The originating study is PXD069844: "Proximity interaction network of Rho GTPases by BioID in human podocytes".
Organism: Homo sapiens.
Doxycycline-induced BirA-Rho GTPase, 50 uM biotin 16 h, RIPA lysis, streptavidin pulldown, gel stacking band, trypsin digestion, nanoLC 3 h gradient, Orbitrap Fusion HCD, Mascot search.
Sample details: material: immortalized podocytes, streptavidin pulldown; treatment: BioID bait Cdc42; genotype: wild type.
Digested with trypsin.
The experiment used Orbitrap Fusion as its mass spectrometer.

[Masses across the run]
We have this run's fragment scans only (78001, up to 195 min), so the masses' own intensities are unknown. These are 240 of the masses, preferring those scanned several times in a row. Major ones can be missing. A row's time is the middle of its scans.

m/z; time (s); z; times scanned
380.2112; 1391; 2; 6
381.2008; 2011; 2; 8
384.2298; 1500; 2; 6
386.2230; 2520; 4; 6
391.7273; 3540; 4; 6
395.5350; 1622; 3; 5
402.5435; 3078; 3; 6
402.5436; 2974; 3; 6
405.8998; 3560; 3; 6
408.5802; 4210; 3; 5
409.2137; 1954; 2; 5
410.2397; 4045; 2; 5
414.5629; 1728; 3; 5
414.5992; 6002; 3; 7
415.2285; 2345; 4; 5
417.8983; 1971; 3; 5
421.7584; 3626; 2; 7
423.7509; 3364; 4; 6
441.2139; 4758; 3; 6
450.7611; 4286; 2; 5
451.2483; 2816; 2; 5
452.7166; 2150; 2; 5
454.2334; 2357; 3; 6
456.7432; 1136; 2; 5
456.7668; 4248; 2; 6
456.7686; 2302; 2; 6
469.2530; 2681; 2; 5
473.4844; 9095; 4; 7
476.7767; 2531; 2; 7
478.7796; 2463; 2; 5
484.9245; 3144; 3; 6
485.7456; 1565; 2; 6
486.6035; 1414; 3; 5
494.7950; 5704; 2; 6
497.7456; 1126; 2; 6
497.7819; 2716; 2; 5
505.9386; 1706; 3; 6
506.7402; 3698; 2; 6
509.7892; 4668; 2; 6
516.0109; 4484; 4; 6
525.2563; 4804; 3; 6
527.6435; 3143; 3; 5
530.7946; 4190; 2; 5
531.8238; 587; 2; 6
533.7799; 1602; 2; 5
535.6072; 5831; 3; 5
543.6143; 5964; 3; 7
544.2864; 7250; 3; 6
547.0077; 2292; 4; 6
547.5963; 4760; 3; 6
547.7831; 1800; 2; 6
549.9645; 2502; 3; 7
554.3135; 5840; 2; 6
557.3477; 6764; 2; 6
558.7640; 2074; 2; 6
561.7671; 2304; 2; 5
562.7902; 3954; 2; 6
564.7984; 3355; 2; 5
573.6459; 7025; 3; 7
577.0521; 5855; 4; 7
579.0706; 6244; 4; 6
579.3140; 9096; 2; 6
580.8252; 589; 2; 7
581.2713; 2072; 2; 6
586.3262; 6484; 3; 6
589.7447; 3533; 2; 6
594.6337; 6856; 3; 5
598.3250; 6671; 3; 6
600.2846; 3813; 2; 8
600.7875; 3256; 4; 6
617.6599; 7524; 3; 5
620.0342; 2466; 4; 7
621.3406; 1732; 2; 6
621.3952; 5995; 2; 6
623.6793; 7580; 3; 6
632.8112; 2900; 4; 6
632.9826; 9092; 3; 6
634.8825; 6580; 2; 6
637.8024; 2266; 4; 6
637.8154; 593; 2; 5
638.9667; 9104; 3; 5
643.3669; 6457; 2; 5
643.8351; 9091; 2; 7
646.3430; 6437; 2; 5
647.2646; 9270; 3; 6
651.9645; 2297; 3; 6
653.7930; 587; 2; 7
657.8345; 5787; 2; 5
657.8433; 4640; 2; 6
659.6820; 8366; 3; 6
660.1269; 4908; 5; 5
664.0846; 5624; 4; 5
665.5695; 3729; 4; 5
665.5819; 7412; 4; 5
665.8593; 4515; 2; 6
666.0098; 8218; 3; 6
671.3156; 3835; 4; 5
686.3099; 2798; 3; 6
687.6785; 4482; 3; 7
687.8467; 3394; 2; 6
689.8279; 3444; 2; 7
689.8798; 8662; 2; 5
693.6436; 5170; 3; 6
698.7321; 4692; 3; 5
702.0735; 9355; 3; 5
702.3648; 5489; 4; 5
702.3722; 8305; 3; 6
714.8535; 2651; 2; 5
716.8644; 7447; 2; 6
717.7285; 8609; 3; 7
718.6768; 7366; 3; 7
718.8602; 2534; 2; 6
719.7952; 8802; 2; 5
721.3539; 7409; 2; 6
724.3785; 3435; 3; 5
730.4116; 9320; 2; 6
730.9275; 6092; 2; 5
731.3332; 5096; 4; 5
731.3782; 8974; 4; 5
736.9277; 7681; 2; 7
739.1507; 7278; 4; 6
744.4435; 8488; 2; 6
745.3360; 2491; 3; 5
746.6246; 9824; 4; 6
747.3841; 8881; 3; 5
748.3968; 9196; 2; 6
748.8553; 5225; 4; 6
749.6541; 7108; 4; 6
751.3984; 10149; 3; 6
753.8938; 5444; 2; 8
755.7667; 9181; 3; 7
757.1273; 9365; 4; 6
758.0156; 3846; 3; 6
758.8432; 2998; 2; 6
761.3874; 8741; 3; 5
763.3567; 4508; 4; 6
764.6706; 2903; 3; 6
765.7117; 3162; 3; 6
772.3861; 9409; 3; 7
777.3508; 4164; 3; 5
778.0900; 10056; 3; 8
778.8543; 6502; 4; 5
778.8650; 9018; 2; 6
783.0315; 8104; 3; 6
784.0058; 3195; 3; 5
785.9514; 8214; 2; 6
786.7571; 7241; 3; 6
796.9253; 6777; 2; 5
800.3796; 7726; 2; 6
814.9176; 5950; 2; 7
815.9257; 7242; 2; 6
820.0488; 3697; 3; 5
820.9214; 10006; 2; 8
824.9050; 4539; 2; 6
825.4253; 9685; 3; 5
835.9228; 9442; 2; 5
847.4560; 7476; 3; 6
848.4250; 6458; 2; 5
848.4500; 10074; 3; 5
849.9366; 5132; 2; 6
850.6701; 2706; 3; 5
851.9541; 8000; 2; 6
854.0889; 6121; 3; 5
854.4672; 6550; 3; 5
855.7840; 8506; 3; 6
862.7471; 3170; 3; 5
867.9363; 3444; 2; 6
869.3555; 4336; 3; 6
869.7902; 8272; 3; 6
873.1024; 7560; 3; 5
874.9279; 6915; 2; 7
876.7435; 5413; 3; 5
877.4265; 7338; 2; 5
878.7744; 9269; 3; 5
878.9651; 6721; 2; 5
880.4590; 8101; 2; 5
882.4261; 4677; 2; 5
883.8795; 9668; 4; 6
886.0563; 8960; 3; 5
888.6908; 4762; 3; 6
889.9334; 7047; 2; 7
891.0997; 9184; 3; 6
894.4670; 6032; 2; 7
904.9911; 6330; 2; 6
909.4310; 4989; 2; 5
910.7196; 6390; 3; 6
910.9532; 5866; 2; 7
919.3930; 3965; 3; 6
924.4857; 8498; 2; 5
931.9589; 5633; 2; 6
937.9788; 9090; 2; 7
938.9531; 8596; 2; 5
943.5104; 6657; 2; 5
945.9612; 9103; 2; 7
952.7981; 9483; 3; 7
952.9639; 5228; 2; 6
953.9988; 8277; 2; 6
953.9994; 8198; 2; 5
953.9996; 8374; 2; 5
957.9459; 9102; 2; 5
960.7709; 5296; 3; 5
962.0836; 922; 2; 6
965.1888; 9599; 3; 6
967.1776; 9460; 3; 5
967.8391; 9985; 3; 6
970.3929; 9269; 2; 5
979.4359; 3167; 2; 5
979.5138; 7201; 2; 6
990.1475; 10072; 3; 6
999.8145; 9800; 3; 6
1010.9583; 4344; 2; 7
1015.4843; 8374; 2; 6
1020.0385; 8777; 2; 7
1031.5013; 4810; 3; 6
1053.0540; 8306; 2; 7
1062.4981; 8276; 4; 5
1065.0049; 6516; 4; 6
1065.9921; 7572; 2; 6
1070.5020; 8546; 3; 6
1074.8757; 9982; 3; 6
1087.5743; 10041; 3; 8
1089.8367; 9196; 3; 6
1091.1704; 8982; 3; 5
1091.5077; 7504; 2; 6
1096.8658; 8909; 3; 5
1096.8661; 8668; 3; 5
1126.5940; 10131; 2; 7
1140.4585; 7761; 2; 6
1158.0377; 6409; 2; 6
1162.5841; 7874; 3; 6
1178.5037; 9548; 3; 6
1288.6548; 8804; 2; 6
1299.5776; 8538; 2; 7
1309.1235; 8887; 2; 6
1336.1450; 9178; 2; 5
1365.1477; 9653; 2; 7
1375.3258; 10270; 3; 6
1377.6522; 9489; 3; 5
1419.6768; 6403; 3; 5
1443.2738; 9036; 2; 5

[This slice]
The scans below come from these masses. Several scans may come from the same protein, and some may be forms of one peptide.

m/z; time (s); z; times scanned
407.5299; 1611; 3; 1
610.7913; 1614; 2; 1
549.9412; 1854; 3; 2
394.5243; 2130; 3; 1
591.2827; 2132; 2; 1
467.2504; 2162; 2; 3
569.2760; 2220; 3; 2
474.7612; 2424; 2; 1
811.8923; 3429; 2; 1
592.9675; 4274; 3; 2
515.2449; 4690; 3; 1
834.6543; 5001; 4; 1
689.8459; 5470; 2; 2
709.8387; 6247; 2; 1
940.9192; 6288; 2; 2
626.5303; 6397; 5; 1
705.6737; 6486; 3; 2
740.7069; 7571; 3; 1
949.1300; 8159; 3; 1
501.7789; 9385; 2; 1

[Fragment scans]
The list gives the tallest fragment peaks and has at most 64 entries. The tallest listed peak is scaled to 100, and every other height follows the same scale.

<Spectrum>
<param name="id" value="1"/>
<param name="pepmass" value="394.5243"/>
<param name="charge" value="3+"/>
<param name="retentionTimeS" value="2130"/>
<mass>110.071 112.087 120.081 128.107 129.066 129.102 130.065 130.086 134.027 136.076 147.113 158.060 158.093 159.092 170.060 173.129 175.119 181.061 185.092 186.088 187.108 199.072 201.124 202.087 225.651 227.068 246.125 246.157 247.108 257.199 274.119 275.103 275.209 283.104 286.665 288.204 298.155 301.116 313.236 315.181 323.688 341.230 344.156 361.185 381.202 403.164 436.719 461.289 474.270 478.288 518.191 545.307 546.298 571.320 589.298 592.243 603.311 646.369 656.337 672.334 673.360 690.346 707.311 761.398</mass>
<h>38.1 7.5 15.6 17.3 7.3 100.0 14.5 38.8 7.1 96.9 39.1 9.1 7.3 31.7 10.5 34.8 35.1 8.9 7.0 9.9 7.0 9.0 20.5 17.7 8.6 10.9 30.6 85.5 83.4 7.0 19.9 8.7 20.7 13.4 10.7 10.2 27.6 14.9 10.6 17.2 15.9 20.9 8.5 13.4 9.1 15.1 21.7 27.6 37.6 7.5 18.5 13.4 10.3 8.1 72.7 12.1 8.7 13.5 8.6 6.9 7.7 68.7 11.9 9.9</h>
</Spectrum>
Best candidate: QYEDGQWKK - 0.99
From: Myosin phosphatase Rho-interacting protein (MPRIP, Q6WCQ1)
Annotation:
- 129.10: y1-H2O
- 130.09: y1-NH3
- 136.08: immonium Y
- 147.11: y1
- 159.09: immonium W
- 257.20: y2-H2O
- 274.12: b2-H2O
- 275.10: b2-NH3
- 275.21: y2
- 286.67: y4-NH3^2
- 301.12: DGQ internal
- 323.69: y5^2
- 381.20: y6^2
- 403.16: b3-H2O
- 436.72: y7-H2O^2
- 461.29: y3
- 518.19: b4-H2O
- 646.37: y5
- 761.40: y6
Probably co-isolated: VTDLDAR [z=2] - y1 175.12, b2 201.12, y2 246.16, y3 361.19, y4 474.27, y5 589.30, y6 690.35

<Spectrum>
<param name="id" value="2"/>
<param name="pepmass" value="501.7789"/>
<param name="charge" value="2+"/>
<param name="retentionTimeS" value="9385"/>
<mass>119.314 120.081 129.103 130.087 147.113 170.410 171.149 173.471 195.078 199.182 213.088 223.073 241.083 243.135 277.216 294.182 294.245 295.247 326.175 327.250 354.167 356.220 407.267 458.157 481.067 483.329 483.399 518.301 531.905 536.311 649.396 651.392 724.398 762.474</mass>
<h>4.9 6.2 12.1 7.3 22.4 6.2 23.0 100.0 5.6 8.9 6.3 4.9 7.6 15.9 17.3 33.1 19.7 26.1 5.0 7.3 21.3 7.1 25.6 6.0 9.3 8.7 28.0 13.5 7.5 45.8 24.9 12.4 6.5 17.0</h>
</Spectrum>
Best candidate: (-17.03)-QELLELFK - 0.99
From: Large subunit GTPase 1 homolog (LSG1, Q9H089)
Annotation:
- 120.08: immonium F
- 129.10: y1-H2O
- 130.09: y1-NH3
- 147.11: y1
- 213.09: a2
- 223.07: b2-H2O
- 241.08: b2
- 243.14: EL internal
- 294.18: y2
- 326.18: a3
- 354.17: b3
- 356.22: ELL internal
- 407.27: y3
- 518.30: y4-H2O
- 536.31: y4
- 649.40: y5
- 762.47: y6

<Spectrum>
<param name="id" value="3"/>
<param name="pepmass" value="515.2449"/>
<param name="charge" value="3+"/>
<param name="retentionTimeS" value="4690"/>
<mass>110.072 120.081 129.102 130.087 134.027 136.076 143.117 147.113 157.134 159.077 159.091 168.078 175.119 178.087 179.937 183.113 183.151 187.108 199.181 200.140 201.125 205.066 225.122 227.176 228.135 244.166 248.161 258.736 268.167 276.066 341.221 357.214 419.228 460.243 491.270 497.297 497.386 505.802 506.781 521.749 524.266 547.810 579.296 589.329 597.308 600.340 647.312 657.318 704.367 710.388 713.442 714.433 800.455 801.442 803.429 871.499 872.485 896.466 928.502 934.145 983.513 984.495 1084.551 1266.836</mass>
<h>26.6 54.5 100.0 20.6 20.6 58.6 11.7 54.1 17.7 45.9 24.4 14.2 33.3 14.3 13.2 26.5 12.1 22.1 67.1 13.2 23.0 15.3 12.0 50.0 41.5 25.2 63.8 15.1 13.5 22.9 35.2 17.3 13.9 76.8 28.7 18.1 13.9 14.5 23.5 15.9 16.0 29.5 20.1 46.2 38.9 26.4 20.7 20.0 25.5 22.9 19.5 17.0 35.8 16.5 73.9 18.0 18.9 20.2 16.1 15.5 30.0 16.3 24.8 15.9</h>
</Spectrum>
Best candidate: INC(+58.01)ATSWIHPDTK - 0.99
From: Mitogen-activated protein kinase kinase kinase kinase 5 (MAP4K5, Q9Y4K4)
Annotation:
- 110.07: immonium H
- 129.10: y1-H2O
- 130.09: y1-NH3
- 147.11: y1
- 159.09: immonium W
- 200.14: a2
- 228.14: b2
- 248.16: y2
- 460.24: y4
- 524.27: SWIH internal
- 579.30: y5-H2O
- 597.31: y5
- 710.39: y6
- 896.47: y7
- 983.51: y8
- 1084.55: y9

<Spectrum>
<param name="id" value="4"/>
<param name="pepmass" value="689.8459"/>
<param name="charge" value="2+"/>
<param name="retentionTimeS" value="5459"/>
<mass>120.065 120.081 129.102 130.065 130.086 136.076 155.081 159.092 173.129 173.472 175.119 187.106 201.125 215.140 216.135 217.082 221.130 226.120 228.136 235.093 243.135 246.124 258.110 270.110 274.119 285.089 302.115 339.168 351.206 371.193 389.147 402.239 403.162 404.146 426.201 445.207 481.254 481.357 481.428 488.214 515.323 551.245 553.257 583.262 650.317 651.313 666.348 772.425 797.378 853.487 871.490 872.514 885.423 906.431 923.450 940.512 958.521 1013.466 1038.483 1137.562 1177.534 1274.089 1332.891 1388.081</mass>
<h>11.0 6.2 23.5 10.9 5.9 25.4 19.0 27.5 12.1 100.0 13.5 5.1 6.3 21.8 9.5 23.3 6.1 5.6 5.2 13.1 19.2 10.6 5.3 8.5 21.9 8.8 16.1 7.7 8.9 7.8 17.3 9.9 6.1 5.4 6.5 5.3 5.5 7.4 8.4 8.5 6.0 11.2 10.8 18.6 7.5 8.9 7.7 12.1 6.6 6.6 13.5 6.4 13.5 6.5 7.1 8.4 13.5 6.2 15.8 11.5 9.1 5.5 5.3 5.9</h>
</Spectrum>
Best candidate: SKSVIEQVSWDT - 0.99
From: Myosin phosphatase Rho-interacting protein (MPRIP, Q6WCQ1)
Annotation:
- 120.07: y1
- 159.09: immonium W
- 216.14: b2
- 217.08: y2-H2O
- 235.09: y2
- 371.19: IEQ internal
- 389.15: SWD internal
- 402.24: b4
- 403.16: y3-H2O
- 488.21: VSWD internal
- 515.32: b5
- 772.43: b7
- 853.49: b8-H2O
- 871.49: b8
- 940.51: b9-H2O
- 958.52: b9

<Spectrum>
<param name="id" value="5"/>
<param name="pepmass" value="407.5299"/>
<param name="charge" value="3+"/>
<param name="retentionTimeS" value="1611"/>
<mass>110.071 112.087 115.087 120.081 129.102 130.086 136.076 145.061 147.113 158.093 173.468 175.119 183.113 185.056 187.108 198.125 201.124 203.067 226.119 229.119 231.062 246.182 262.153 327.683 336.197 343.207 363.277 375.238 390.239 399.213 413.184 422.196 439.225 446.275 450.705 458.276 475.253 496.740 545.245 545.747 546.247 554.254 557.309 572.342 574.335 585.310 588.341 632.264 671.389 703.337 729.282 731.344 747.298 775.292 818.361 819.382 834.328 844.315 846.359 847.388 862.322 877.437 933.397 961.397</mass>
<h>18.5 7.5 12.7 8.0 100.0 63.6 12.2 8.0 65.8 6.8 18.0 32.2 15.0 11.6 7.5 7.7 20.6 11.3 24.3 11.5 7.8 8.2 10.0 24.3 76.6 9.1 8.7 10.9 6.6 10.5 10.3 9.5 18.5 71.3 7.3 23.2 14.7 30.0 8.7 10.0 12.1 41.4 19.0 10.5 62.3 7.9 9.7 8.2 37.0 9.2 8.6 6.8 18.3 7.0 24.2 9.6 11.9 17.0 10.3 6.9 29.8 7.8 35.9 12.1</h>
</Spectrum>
Best candidate: LDDSDREGSVK - 0.99
From: Interferon-induced protein with tetratricopeptide repeats 5 (IFIT5, Q13325)
Annotation:
- 112.09: immonium R-NH3
- 129.10: y1-H2O
- 130.09: y1-NH3
- 147.11: y1
- 187.11: y4-NH3^2
- 201.12: a2
- 229.12: b2
- 246.18: y2
- 390.24: y4
- 439.23: y8^2
- 496.74: y9^2
- 545.25: y10-H2O^2
- 545.75: y10-NH3^2
- 546.25: y10-NH3^2 isotope
- 554.25: y10^2
- 877.44: y8

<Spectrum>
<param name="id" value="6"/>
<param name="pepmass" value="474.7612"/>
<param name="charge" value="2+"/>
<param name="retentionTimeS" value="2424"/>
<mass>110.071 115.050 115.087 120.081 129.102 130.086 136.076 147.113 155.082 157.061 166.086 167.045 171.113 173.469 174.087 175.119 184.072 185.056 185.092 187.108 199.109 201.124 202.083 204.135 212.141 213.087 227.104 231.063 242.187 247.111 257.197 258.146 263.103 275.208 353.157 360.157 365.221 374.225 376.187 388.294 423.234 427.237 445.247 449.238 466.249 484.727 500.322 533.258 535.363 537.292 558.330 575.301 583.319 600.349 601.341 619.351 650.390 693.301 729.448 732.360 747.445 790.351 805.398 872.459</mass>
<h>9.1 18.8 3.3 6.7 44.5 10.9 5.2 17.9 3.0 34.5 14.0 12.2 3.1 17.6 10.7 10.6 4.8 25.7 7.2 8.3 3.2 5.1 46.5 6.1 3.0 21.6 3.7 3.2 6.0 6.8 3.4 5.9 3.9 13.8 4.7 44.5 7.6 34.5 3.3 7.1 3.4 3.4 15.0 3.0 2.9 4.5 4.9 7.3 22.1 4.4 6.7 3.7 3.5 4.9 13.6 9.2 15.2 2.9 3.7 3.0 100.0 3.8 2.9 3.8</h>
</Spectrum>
Best candidate: SNPDFLKK - 0.99
From: Myosin phosphatase Rho-interacting protein (MPRIP, Q6WCQ1)
Annotation:
- 120.08: immonium F
- 129.10: y1-H2O
- 130.09: y1-NH3
- 147.11: y1
- 174.09: a2
- 184.07: b2-H2O
- 185.06: b2-NH3
- 185.09: PD-CO internal
- 202.08: b2
- 213.09: PD internal
- 242.19: LK internal
- 257.20: y2-H2O
- 263.10: DF internal
- 275.21: y2
- 360.16: PDF internal
- 365.22: y6-H2O^2
- 374.23: y6^2
- 376.19: DFL internal
- 388.29: y3
- 466.25: precursor-NH3^2
- 535.36: y4
- 601.34: PDFLK internal
- 650.39: y5
- 747.45: y6

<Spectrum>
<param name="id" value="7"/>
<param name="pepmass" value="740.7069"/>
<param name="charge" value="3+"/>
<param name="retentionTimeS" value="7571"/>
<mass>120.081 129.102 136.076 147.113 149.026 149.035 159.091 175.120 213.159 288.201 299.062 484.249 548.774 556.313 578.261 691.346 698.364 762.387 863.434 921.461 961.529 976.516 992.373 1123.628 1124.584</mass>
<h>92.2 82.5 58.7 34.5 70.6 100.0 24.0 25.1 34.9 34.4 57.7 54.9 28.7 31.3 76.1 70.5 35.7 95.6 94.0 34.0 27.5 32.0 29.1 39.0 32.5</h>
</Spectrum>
Best candidate: AQKIDPENAEFLTALC(+58.01)ELR selected as M+1 - 0.99
From: Interferon-induced protein with tetratricopeptide repeats 5 (IFIT5, Q13325)
Annotation:
- 120.08: immonium F
- 175.12: y1
- 288.20: y2
- 484.25: b9^2
- 548.77: b10^2
- 556.31: b5
- 578.26: y4
- 691.35: y5
- 762.39: y6
- 863.43: y7
- 976.52: y8

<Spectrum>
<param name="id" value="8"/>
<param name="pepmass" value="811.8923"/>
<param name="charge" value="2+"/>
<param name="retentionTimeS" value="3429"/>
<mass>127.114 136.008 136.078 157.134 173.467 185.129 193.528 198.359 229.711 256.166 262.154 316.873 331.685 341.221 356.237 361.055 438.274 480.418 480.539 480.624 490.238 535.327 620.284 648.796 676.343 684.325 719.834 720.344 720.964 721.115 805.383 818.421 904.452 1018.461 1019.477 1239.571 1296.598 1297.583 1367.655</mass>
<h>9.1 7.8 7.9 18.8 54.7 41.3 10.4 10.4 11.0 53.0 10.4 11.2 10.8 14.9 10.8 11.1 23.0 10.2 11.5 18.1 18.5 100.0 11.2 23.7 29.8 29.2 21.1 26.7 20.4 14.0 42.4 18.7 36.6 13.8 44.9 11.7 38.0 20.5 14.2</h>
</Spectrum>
Best candidate: ALAAGGYDVEK(+58.01)NNSR - 0.75
From: Histone H1.5 (H1-5, P16401), if the peptide is right
Annotation:
- 136.08: immonium Y
- 157.13: a2
- 185.13: b2
- 256.17: b3
- 262.15: y2
- 490.24: y4
- 620.28: y10^2
- 648.80: y11^2
- 676.34: y5
- 719.83: y13^2
- 805.38: y6
- 904.45: y7
- 1019.48: y8
- 1239.57: y10
- 1296.60: y11

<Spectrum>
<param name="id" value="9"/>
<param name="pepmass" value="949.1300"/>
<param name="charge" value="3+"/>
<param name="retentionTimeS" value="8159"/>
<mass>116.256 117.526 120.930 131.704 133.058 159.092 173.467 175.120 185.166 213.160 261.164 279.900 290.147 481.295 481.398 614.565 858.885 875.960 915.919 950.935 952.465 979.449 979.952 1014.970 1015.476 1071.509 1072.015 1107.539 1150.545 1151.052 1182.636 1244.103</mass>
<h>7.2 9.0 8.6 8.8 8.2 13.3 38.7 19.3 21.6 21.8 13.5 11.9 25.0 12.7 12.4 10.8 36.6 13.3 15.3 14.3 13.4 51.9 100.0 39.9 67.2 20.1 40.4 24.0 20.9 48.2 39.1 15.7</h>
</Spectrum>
Best candidate: VIFWSALAGAIPLNGDSEEEANRDDR - 0.90
From: Large subunit GTPase 1 homolog (LSG1, Q9H089)
Annotation:
- 159.09: immonium W
- 175.12: y1
- 185.17: a2
- 213.16: b2
- 290.15: y2
- 858.89: y15^2
- 950.94: y17^2
- 979.45: y18^2
- 979.95: y18^2 isotope
- 1014.97: y19^2
- 1015.48: y19^2 isotope
- 1071.51: y20^2
- 1072.02: y20^2 isotope
- 1150.55: y22^2
- 1151.05: y22^2 isotope

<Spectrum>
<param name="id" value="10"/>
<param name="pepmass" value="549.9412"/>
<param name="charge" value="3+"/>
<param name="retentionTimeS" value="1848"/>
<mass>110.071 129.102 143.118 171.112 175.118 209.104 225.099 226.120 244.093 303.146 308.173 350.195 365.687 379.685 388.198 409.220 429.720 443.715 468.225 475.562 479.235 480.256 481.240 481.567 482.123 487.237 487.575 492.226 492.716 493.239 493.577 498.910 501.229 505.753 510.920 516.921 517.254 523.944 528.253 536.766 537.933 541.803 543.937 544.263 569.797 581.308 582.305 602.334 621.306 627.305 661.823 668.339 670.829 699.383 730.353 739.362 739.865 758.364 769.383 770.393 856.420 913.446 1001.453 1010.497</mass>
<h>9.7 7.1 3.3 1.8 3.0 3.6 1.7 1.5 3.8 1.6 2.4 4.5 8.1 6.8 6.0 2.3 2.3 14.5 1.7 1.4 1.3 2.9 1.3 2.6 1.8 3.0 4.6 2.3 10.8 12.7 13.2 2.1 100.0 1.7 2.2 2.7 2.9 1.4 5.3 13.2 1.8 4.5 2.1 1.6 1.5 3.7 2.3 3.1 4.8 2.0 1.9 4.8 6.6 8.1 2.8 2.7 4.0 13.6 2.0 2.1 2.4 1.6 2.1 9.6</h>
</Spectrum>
Best candidate: VAHSDKPGSTSTASFR - 0.99
From: Vesicle-associated membrane protein-associated protein A (VAPA, Q9P0L0)
Annotation:
- 110.07: immonium H
- 143.12: a2
- 171.11: b2
- 175.12: y1
- 308.17: b3
- 409.22: y3
- 468.23: HSDK internal
- 480.26: y4
- 492.23: b5-H2O
- 493.24: y14^3
- 493.58: y14^3 isotope
- 505.75: y10^2
- 516.92: y15^3
- 517.25: y15^3 isotope
- 543.94: precursor-H2O^3
- 544.26: precursor-NH3^3
- 569.80: y11^2
- 581.31: y5
- 621.31: b6-NH3
- 627.31: y12^2
- 661.82: y13-H2O^2
- 668.34: y6
- 670.83: y13^2
- 730.35: y14-H2O^2
- 739.36: y14^2
- 739.87: y14^2 isotope
- 769.38: y7
- 856.42: y8
- 913.45: y9
- 1010.50: y10

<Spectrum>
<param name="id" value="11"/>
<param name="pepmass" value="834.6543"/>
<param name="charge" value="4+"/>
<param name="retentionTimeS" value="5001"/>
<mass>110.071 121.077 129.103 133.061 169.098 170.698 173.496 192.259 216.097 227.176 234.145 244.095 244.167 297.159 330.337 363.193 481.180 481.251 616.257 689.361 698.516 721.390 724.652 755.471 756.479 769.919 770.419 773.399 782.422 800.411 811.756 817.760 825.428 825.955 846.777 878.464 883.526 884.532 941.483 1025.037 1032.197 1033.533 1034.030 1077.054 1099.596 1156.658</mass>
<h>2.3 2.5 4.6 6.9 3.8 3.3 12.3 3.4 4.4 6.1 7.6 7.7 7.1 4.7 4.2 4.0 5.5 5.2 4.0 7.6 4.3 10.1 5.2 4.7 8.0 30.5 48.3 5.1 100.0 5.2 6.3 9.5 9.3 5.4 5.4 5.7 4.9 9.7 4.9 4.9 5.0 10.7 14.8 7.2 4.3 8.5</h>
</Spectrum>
Best candidate: DQPDGSSLSPAQSPSQSQPPAASSLREPGLESK - 0.90
From: Myosin phosphatase Rho-interacting protein (MPRIP, Q6WCQ1)
Annotation:
- 129.10: y1-H2O
- 216.10: a2
- 234.15: y2
- 244.10: b2
- 297.16: PAQ internal
- 363.19: y3
- 689.36: y20^3
- 721.39: y14^2
- 769.92: y15^2
- 770.42: y15^2 isotope
- 825.43: y16-NH3^2
- 941.48: y18^2
- 1025.04: y20-NH3^2
- 1033.53: y20^2
- 1034.03: y20^2 isotope
- 1077.05: y21^2

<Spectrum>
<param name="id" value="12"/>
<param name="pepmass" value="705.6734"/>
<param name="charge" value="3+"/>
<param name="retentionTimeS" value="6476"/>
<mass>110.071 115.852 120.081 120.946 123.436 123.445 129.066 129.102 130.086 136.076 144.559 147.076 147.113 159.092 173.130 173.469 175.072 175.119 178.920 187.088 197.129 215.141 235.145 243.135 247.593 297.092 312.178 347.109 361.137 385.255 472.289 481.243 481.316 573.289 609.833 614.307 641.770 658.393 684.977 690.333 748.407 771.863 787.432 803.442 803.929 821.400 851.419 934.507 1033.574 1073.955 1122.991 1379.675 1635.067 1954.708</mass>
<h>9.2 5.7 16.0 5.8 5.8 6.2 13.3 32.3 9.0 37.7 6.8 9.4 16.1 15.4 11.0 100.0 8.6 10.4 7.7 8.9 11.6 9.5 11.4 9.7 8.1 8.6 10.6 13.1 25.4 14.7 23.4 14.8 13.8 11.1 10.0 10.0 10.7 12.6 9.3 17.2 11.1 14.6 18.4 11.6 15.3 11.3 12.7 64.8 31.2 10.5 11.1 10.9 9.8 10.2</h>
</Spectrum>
Best candidate: SSGEIVYC(+58.01)GQVFEK(+58.01)SPLR - 0.75
From: Large ribosomal subunit protein eL20 (RPL18A, Q02543), if the peptide is right
Annotation:
- 120.08: immonium F
- 136.08: immonium Y
- 147.08: a2
- 175.07: b2
- 175.12: y1
- 215.14: EI-CO internal
- 243.14: EI internal
- 361.14: b4
- 385.26: y3
- 472.29: y4
- 573.29: b6
- 609.83: y10^2
- 658.39: y5
- 690.33: y11^2
- 771.86: y12^2
- 787.43: y6
- 821.40: y13^2
- 934.51: y7
- 1033.57: y8
- 1379.68: y11

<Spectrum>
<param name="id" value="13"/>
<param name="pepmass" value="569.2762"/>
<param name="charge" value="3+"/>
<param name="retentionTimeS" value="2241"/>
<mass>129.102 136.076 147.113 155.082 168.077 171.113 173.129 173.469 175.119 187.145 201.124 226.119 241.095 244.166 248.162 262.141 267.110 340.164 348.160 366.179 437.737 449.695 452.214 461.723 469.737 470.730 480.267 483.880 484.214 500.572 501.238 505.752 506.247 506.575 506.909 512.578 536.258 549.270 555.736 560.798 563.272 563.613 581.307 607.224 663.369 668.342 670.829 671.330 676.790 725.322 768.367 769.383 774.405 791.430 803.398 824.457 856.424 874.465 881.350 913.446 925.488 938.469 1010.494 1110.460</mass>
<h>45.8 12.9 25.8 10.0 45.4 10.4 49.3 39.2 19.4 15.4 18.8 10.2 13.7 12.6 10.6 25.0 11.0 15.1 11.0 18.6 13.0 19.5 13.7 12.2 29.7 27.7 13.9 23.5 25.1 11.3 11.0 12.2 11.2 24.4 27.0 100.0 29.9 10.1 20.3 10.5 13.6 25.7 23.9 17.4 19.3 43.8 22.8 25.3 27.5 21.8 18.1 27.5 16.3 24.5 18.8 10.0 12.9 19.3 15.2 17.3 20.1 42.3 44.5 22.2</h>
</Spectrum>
Best candidate: no reliable match

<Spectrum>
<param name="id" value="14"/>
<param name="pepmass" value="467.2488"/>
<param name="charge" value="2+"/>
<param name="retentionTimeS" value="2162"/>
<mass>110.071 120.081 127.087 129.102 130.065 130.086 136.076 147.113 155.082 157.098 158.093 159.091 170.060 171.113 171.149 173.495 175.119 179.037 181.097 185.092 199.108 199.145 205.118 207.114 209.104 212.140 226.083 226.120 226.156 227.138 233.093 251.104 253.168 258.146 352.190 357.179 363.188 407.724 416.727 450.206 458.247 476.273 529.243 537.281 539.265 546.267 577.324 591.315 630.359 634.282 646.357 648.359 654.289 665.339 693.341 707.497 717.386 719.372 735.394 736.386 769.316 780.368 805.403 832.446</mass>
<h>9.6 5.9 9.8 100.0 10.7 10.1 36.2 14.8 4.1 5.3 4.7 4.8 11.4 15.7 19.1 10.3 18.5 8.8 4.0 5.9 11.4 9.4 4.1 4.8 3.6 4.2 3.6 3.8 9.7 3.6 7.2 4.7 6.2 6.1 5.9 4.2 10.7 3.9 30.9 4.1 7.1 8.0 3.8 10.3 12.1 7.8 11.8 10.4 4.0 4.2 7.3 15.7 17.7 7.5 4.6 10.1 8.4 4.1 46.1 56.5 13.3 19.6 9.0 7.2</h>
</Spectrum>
Best candidate: TPSATLSEK - 0.99
From: Transcription initiation factor TFIID subunit 3 (TAF3, Q5VWG9)
Annotation:
- 129.10: y1-H2O
- 130.09: y1-NH3
- 147.11: y1
- 171.11: a2
- 181.10: b2-H2O
- 199.11: b2
- 258.15: a3
- 357.18: b4
- 363.19: y3
- 407.72: y8-H2O^2
- 416.73: y8^2
- 458.25: precursor-H2O^2
- 476.27: y4
- 577.32: y5
- 648.36: y6
- 717.39: y7-H2O
- 735.39: y7
- 832.45: y8

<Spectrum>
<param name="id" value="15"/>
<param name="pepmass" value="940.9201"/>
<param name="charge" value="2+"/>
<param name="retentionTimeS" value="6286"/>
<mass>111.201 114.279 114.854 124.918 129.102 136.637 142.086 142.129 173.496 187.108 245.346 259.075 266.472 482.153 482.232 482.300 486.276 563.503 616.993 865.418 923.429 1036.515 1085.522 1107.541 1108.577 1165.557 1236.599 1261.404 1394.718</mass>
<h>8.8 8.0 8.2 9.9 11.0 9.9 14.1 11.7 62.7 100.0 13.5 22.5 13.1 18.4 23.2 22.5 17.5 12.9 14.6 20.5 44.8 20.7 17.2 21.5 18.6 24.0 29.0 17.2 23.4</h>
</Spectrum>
Best candidate: TGEPC(+58.01)VAELTEENFQR - 0.90
From: ELKS/Rab6-interacting/CAST family member 1 (ERC1, Q8IUD2)
Annotation:
- 923.43: y7
- 1036.52: y8
- 1165.56: y9
- 1236.60: y10

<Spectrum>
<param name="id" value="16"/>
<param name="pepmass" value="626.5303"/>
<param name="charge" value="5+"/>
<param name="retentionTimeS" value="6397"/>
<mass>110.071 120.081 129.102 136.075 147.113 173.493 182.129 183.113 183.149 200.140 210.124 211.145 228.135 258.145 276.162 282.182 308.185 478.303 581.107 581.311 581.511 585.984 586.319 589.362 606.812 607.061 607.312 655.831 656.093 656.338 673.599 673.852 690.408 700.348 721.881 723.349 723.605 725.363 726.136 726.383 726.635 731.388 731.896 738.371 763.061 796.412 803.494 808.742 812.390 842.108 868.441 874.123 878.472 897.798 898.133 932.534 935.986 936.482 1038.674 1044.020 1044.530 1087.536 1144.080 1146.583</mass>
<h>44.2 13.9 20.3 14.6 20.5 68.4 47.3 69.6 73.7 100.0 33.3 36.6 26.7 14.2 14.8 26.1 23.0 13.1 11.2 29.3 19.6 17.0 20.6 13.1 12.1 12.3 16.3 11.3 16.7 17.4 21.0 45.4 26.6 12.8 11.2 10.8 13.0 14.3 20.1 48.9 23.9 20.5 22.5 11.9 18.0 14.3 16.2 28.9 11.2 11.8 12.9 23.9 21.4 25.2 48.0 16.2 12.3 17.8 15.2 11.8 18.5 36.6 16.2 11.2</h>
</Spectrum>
Best candidate: QVPIAPVHLSSEDGGDRLSTHELTSLLEK - 0.99
From: Myosin phosphatase Rho-interacting protein (MPRIP, Q6WCQ1)
Annotation:
- 110.07: immonium H
- 129.10: y1-H2O
- 147.11: y1
- 200.14: a2
- 210.12: b2-H2O
- 228.14: b2
- 258.15: y2-H2O
- 282.18: PIA internal
- 478.30: PIAPV internal
- 581.11: y27^5
- 581.31: y27^5 isotope
- 581.51: y27^5 2nd isotope
- 585.98: y16^3
- 586.32: y16^3 isotope
- 589.36: y5
- 690.41: y6
- 725.36: y20^3
- 763.06: y21^3
- 803.49: y7
- 808.74: y22^3
- 874.12: y24^3
- 878.47: y16^2
- 897.80: y25^3
- 898.13: y25^3 isotope
- 932.53: y8
- 935.99: y17^2
- 936.48: b18^2
- 1044.02: y19^2
- 1044.53: y19^2 isotope
- 1087.54: y20^2
- 1144.08: y21^2

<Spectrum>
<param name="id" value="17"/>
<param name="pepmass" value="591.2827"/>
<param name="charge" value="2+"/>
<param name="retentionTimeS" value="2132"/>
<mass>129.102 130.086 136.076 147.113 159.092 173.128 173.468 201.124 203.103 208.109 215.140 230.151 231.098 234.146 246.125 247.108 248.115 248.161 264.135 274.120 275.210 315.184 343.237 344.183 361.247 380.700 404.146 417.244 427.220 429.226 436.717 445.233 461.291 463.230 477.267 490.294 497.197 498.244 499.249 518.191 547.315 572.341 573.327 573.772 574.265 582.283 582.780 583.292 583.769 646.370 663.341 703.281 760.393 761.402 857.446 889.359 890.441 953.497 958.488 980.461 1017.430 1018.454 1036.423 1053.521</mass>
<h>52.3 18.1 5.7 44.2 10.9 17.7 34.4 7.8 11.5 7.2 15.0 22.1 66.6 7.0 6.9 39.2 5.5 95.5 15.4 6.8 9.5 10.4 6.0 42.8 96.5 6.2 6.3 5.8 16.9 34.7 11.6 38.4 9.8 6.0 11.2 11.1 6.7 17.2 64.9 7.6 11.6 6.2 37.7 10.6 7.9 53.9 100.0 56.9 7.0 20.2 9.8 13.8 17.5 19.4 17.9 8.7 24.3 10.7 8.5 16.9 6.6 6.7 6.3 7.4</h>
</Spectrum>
Same neutral mass as scan 1, in a different charge state and at about the same time. The peaks in common include that scan's y1, y2, y3, y5 and y6.
Best candidate: QYEDGQWKK - 0.99
From: Myosin phosphatase Rho-interacting protein (MPRIP, Q6WCQ1)
Annotation:
- 129.10: y1-H2O
- 130.09: y1-NH3
- 136.08: immonium Y
- 147.11: y1
- 159.09: immonium W
- 264.14: a2
- 274.12: b2-H2O
- 275.21: y2
- 404.15: b3-NH3
- 436.72: y7-H2O^2
- 461.29: y3
- 518.19: b4-H2O
- 582.28: precursor-H2O^2
- 582.78: precursor-NH3^2
- 646.37: y5
- 703.28: b6-H2O
- 761.40: y6
- 889.36: b7-H2O
- 890.44: y7
- 1053.52: y8

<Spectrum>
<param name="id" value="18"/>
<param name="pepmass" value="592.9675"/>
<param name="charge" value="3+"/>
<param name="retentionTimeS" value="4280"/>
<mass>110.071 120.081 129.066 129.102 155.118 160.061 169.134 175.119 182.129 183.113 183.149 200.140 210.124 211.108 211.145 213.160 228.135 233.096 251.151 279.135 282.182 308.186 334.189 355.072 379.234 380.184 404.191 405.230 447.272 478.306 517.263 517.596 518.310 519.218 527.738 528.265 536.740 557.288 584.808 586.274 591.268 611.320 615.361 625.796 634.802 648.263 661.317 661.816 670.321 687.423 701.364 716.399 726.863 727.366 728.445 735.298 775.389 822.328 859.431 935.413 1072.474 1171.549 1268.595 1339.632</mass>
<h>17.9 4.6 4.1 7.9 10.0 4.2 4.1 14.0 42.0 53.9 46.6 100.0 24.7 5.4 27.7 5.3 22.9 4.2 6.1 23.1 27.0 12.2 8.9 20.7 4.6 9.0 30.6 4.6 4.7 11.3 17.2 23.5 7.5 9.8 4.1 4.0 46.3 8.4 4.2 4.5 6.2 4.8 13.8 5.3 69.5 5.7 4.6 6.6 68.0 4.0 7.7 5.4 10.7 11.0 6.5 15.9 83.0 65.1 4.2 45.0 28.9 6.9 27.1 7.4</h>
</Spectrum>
Best candidate: QVPIAPVHLSSEDGGDR - 0.99
From: Myosin phosphatase Rho-interacting protein (MPRIP, Q6WCQ1)
Annotation:
- 110.07: immonium H
- 175.12: y1
- 183.15: PI-CO internal
- 200.14: a2
- 210.12: b2-H2O
- 211.11: b2-NH3
- 211.15: PI internal
- 228.14: b2
- 251.15: HL internal
- 282.18: PIA internal
- 334.19: PVH internal
- 379.23: PIAP internal
- 404.19: y4
- 405.23: APVH internal
- 447.27: PVHL internal
- 478.31: PIAPV internal
- 517.26: y15^3
- 517.60: y15^3 isotope
- 519.22: y5
- 527.74: y10-H2O^2
- 536.74: y10^2
- 586.27: y11^2
- 615.36: PIAPVH internal
- 625.80: y12-H2O^2
- 634.80: y12^2
- 648.26: y6
- 661.32: y13-H2O^2
- 661.82: y13-H2O^2 isotope
- 670.32: y13^2
- 687.42: b7-H2O
- 726.86: y14^2
- 727.37: y14^2 isotope
- 735.30: y7
- 775.39: y15^2
- 822.33: y8
- 935.41: y9
- 1072.47: y10
- 1171.55: y11
- 1268.60: y12
- 1339.63: y13

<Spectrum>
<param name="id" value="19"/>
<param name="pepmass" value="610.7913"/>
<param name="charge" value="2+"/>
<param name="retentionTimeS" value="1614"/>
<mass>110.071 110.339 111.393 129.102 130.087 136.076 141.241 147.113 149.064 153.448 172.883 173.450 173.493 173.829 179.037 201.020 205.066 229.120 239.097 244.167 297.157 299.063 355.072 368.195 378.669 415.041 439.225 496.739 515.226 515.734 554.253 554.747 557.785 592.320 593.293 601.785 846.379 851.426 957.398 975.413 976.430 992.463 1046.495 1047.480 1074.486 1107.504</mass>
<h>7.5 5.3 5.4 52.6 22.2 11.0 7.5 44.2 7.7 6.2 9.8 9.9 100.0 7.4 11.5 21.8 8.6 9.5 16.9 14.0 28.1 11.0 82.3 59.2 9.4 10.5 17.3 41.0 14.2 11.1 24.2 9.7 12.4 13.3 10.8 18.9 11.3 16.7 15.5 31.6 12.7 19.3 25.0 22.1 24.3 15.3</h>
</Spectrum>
The same neutral mass as scan 5, at another charge and at about the same time. The peaks in common include scan 5's b2, y1, y8^2, y9^2 and y10^2.
Best candidate: LDDSDREGSVK - 0.99
From: Interferon-induced protein with tetratricopeptide repeats 5 (IFIT5, Q13325)
Annotation:
- 129.10: y1-H2O
- 130.09: y1-NH3
- 147.11: y1
- 229.12: b2
- 439.23: y8^2
- 496.74: y9^2
- 554.25: y10^2
- 601.79: precursor-H2O^2
- 957.40: b9-H2O
- 975.41: b9
- 992.46: y9
- 1074.49: b10
- 1107.50: y10

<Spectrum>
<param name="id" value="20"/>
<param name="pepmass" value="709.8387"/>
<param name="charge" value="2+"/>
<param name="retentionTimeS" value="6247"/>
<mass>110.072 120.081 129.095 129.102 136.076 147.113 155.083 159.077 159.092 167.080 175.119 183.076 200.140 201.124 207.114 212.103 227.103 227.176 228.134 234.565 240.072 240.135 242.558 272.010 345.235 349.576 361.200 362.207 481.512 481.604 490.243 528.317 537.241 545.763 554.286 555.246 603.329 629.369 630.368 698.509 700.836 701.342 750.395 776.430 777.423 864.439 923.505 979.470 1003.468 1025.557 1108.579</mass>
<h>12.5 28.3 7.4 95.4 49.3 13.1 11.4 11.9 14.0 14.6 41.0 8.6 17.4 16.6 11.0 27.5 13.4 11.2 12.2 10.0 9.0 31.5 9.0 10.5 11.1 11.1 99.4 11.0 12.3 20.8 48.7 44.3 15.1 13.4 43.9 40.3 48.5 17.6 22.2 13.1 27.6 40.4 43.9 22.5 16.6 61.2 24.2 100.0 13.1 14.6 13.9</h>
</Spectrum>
Best candidate: (-17.03)-QAEKDNFLEWR - 0.99
From: Large subunit GTPase 1 homolog (LSG1, Q9H089)
Annotation:
- 120.08: immonium F
- 155.08: a2
- 159.09: immonium W
- 175.12: y1
- 183.08: b2
- 361.20: y2
- 490.24: y3
- 554.29: y8^2
- 555.25: b5
- 603.33: y4
- 700.84: precursor-H2O^2
- 701.34: precursor-H2O^2 isotope
- 750.40: y5
- 864.44: y6
- 979.47: y7

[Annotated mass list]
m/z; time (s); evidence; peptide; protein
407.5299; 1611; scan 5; LDDSDREGSVK; IFIT5
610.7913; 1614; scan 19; LDDSDREGSVK; IFIT5
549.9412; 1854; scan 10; VAHSDKPGSTSTASFR; VAPA
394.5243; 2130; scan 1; QYEDGQWKK; MPRIP
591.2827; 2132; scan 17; QYEDGQWKK; MPRIP
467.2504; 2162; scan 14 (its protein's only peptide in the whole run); TPSATLSEK; TAF3 (rests on one peptide)
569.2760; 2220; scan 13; unassigned; -
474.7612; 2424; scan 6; SNPDFLKK; MPRIP
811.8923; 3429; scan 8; ALAAGGYDVEK(+58.01)NNSR (uncertain); H1-5, if the peptide is right
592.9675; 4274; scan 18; QVPIAPVHLSSEDGGDR; MPRIP
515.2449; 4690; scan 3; INC(+58.01)ATSWIHPDTK; MAP4K5
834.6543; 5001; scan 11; DQPDGSSLSPAQSPSQSQPPAASSLREPGLESK; MPRIP
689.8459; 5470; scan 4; SKSVIEQVSWDT; MPRIP
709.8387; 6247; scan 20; (-17.03)-QAEKDNFLEWR; LSG1
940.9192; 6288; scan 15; TGEPC(+58.01)VAELTEENFQR; ERC1
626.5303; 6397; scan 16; QVPIAPVHLSSEDGGDRLSTHELTSLLEK; MPRIP
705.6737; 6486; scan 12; SSGEIVYC(+58.01)GQVFEK(+58.01)SPLR (uncertain); RPL18A, if the peptide is right
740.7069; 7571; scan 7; AQKIDPENAEFLTALC(+58.01)ELR selected as M+1; IFIT5
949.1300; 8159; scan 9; VIFWSALAGAIPLNGDSEEEANRDDR; LSG1
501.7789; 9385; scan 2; (-17.03)-QELLELFK; LSG1

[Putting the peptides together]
- Scans 1, 4, 6, 11, 16, 17 and 18: 6 peptides of Myosin phosphatase Rho-interacting protein (MPRIP, Q6WCQ1). These scans cover residues 212-244, 397-405, 653-681, 993-1000 and 1014-1025 of its 1025 residues.
- Scans 2, 9 and 20: 3 peptides of Large subunit GTPase 1 homolog (LSG1, Q9H089). These scans cover residues 130-140, 236-261 and 367-374 of its 658 residues.
- Scans 5, 7 and 19: 2 peptides of Interferon-induced protein with tetratricopeptide repeats 5 (IFIT5, Q13325). These scans cover residues 187-197 and 461-479 of its 482 residues.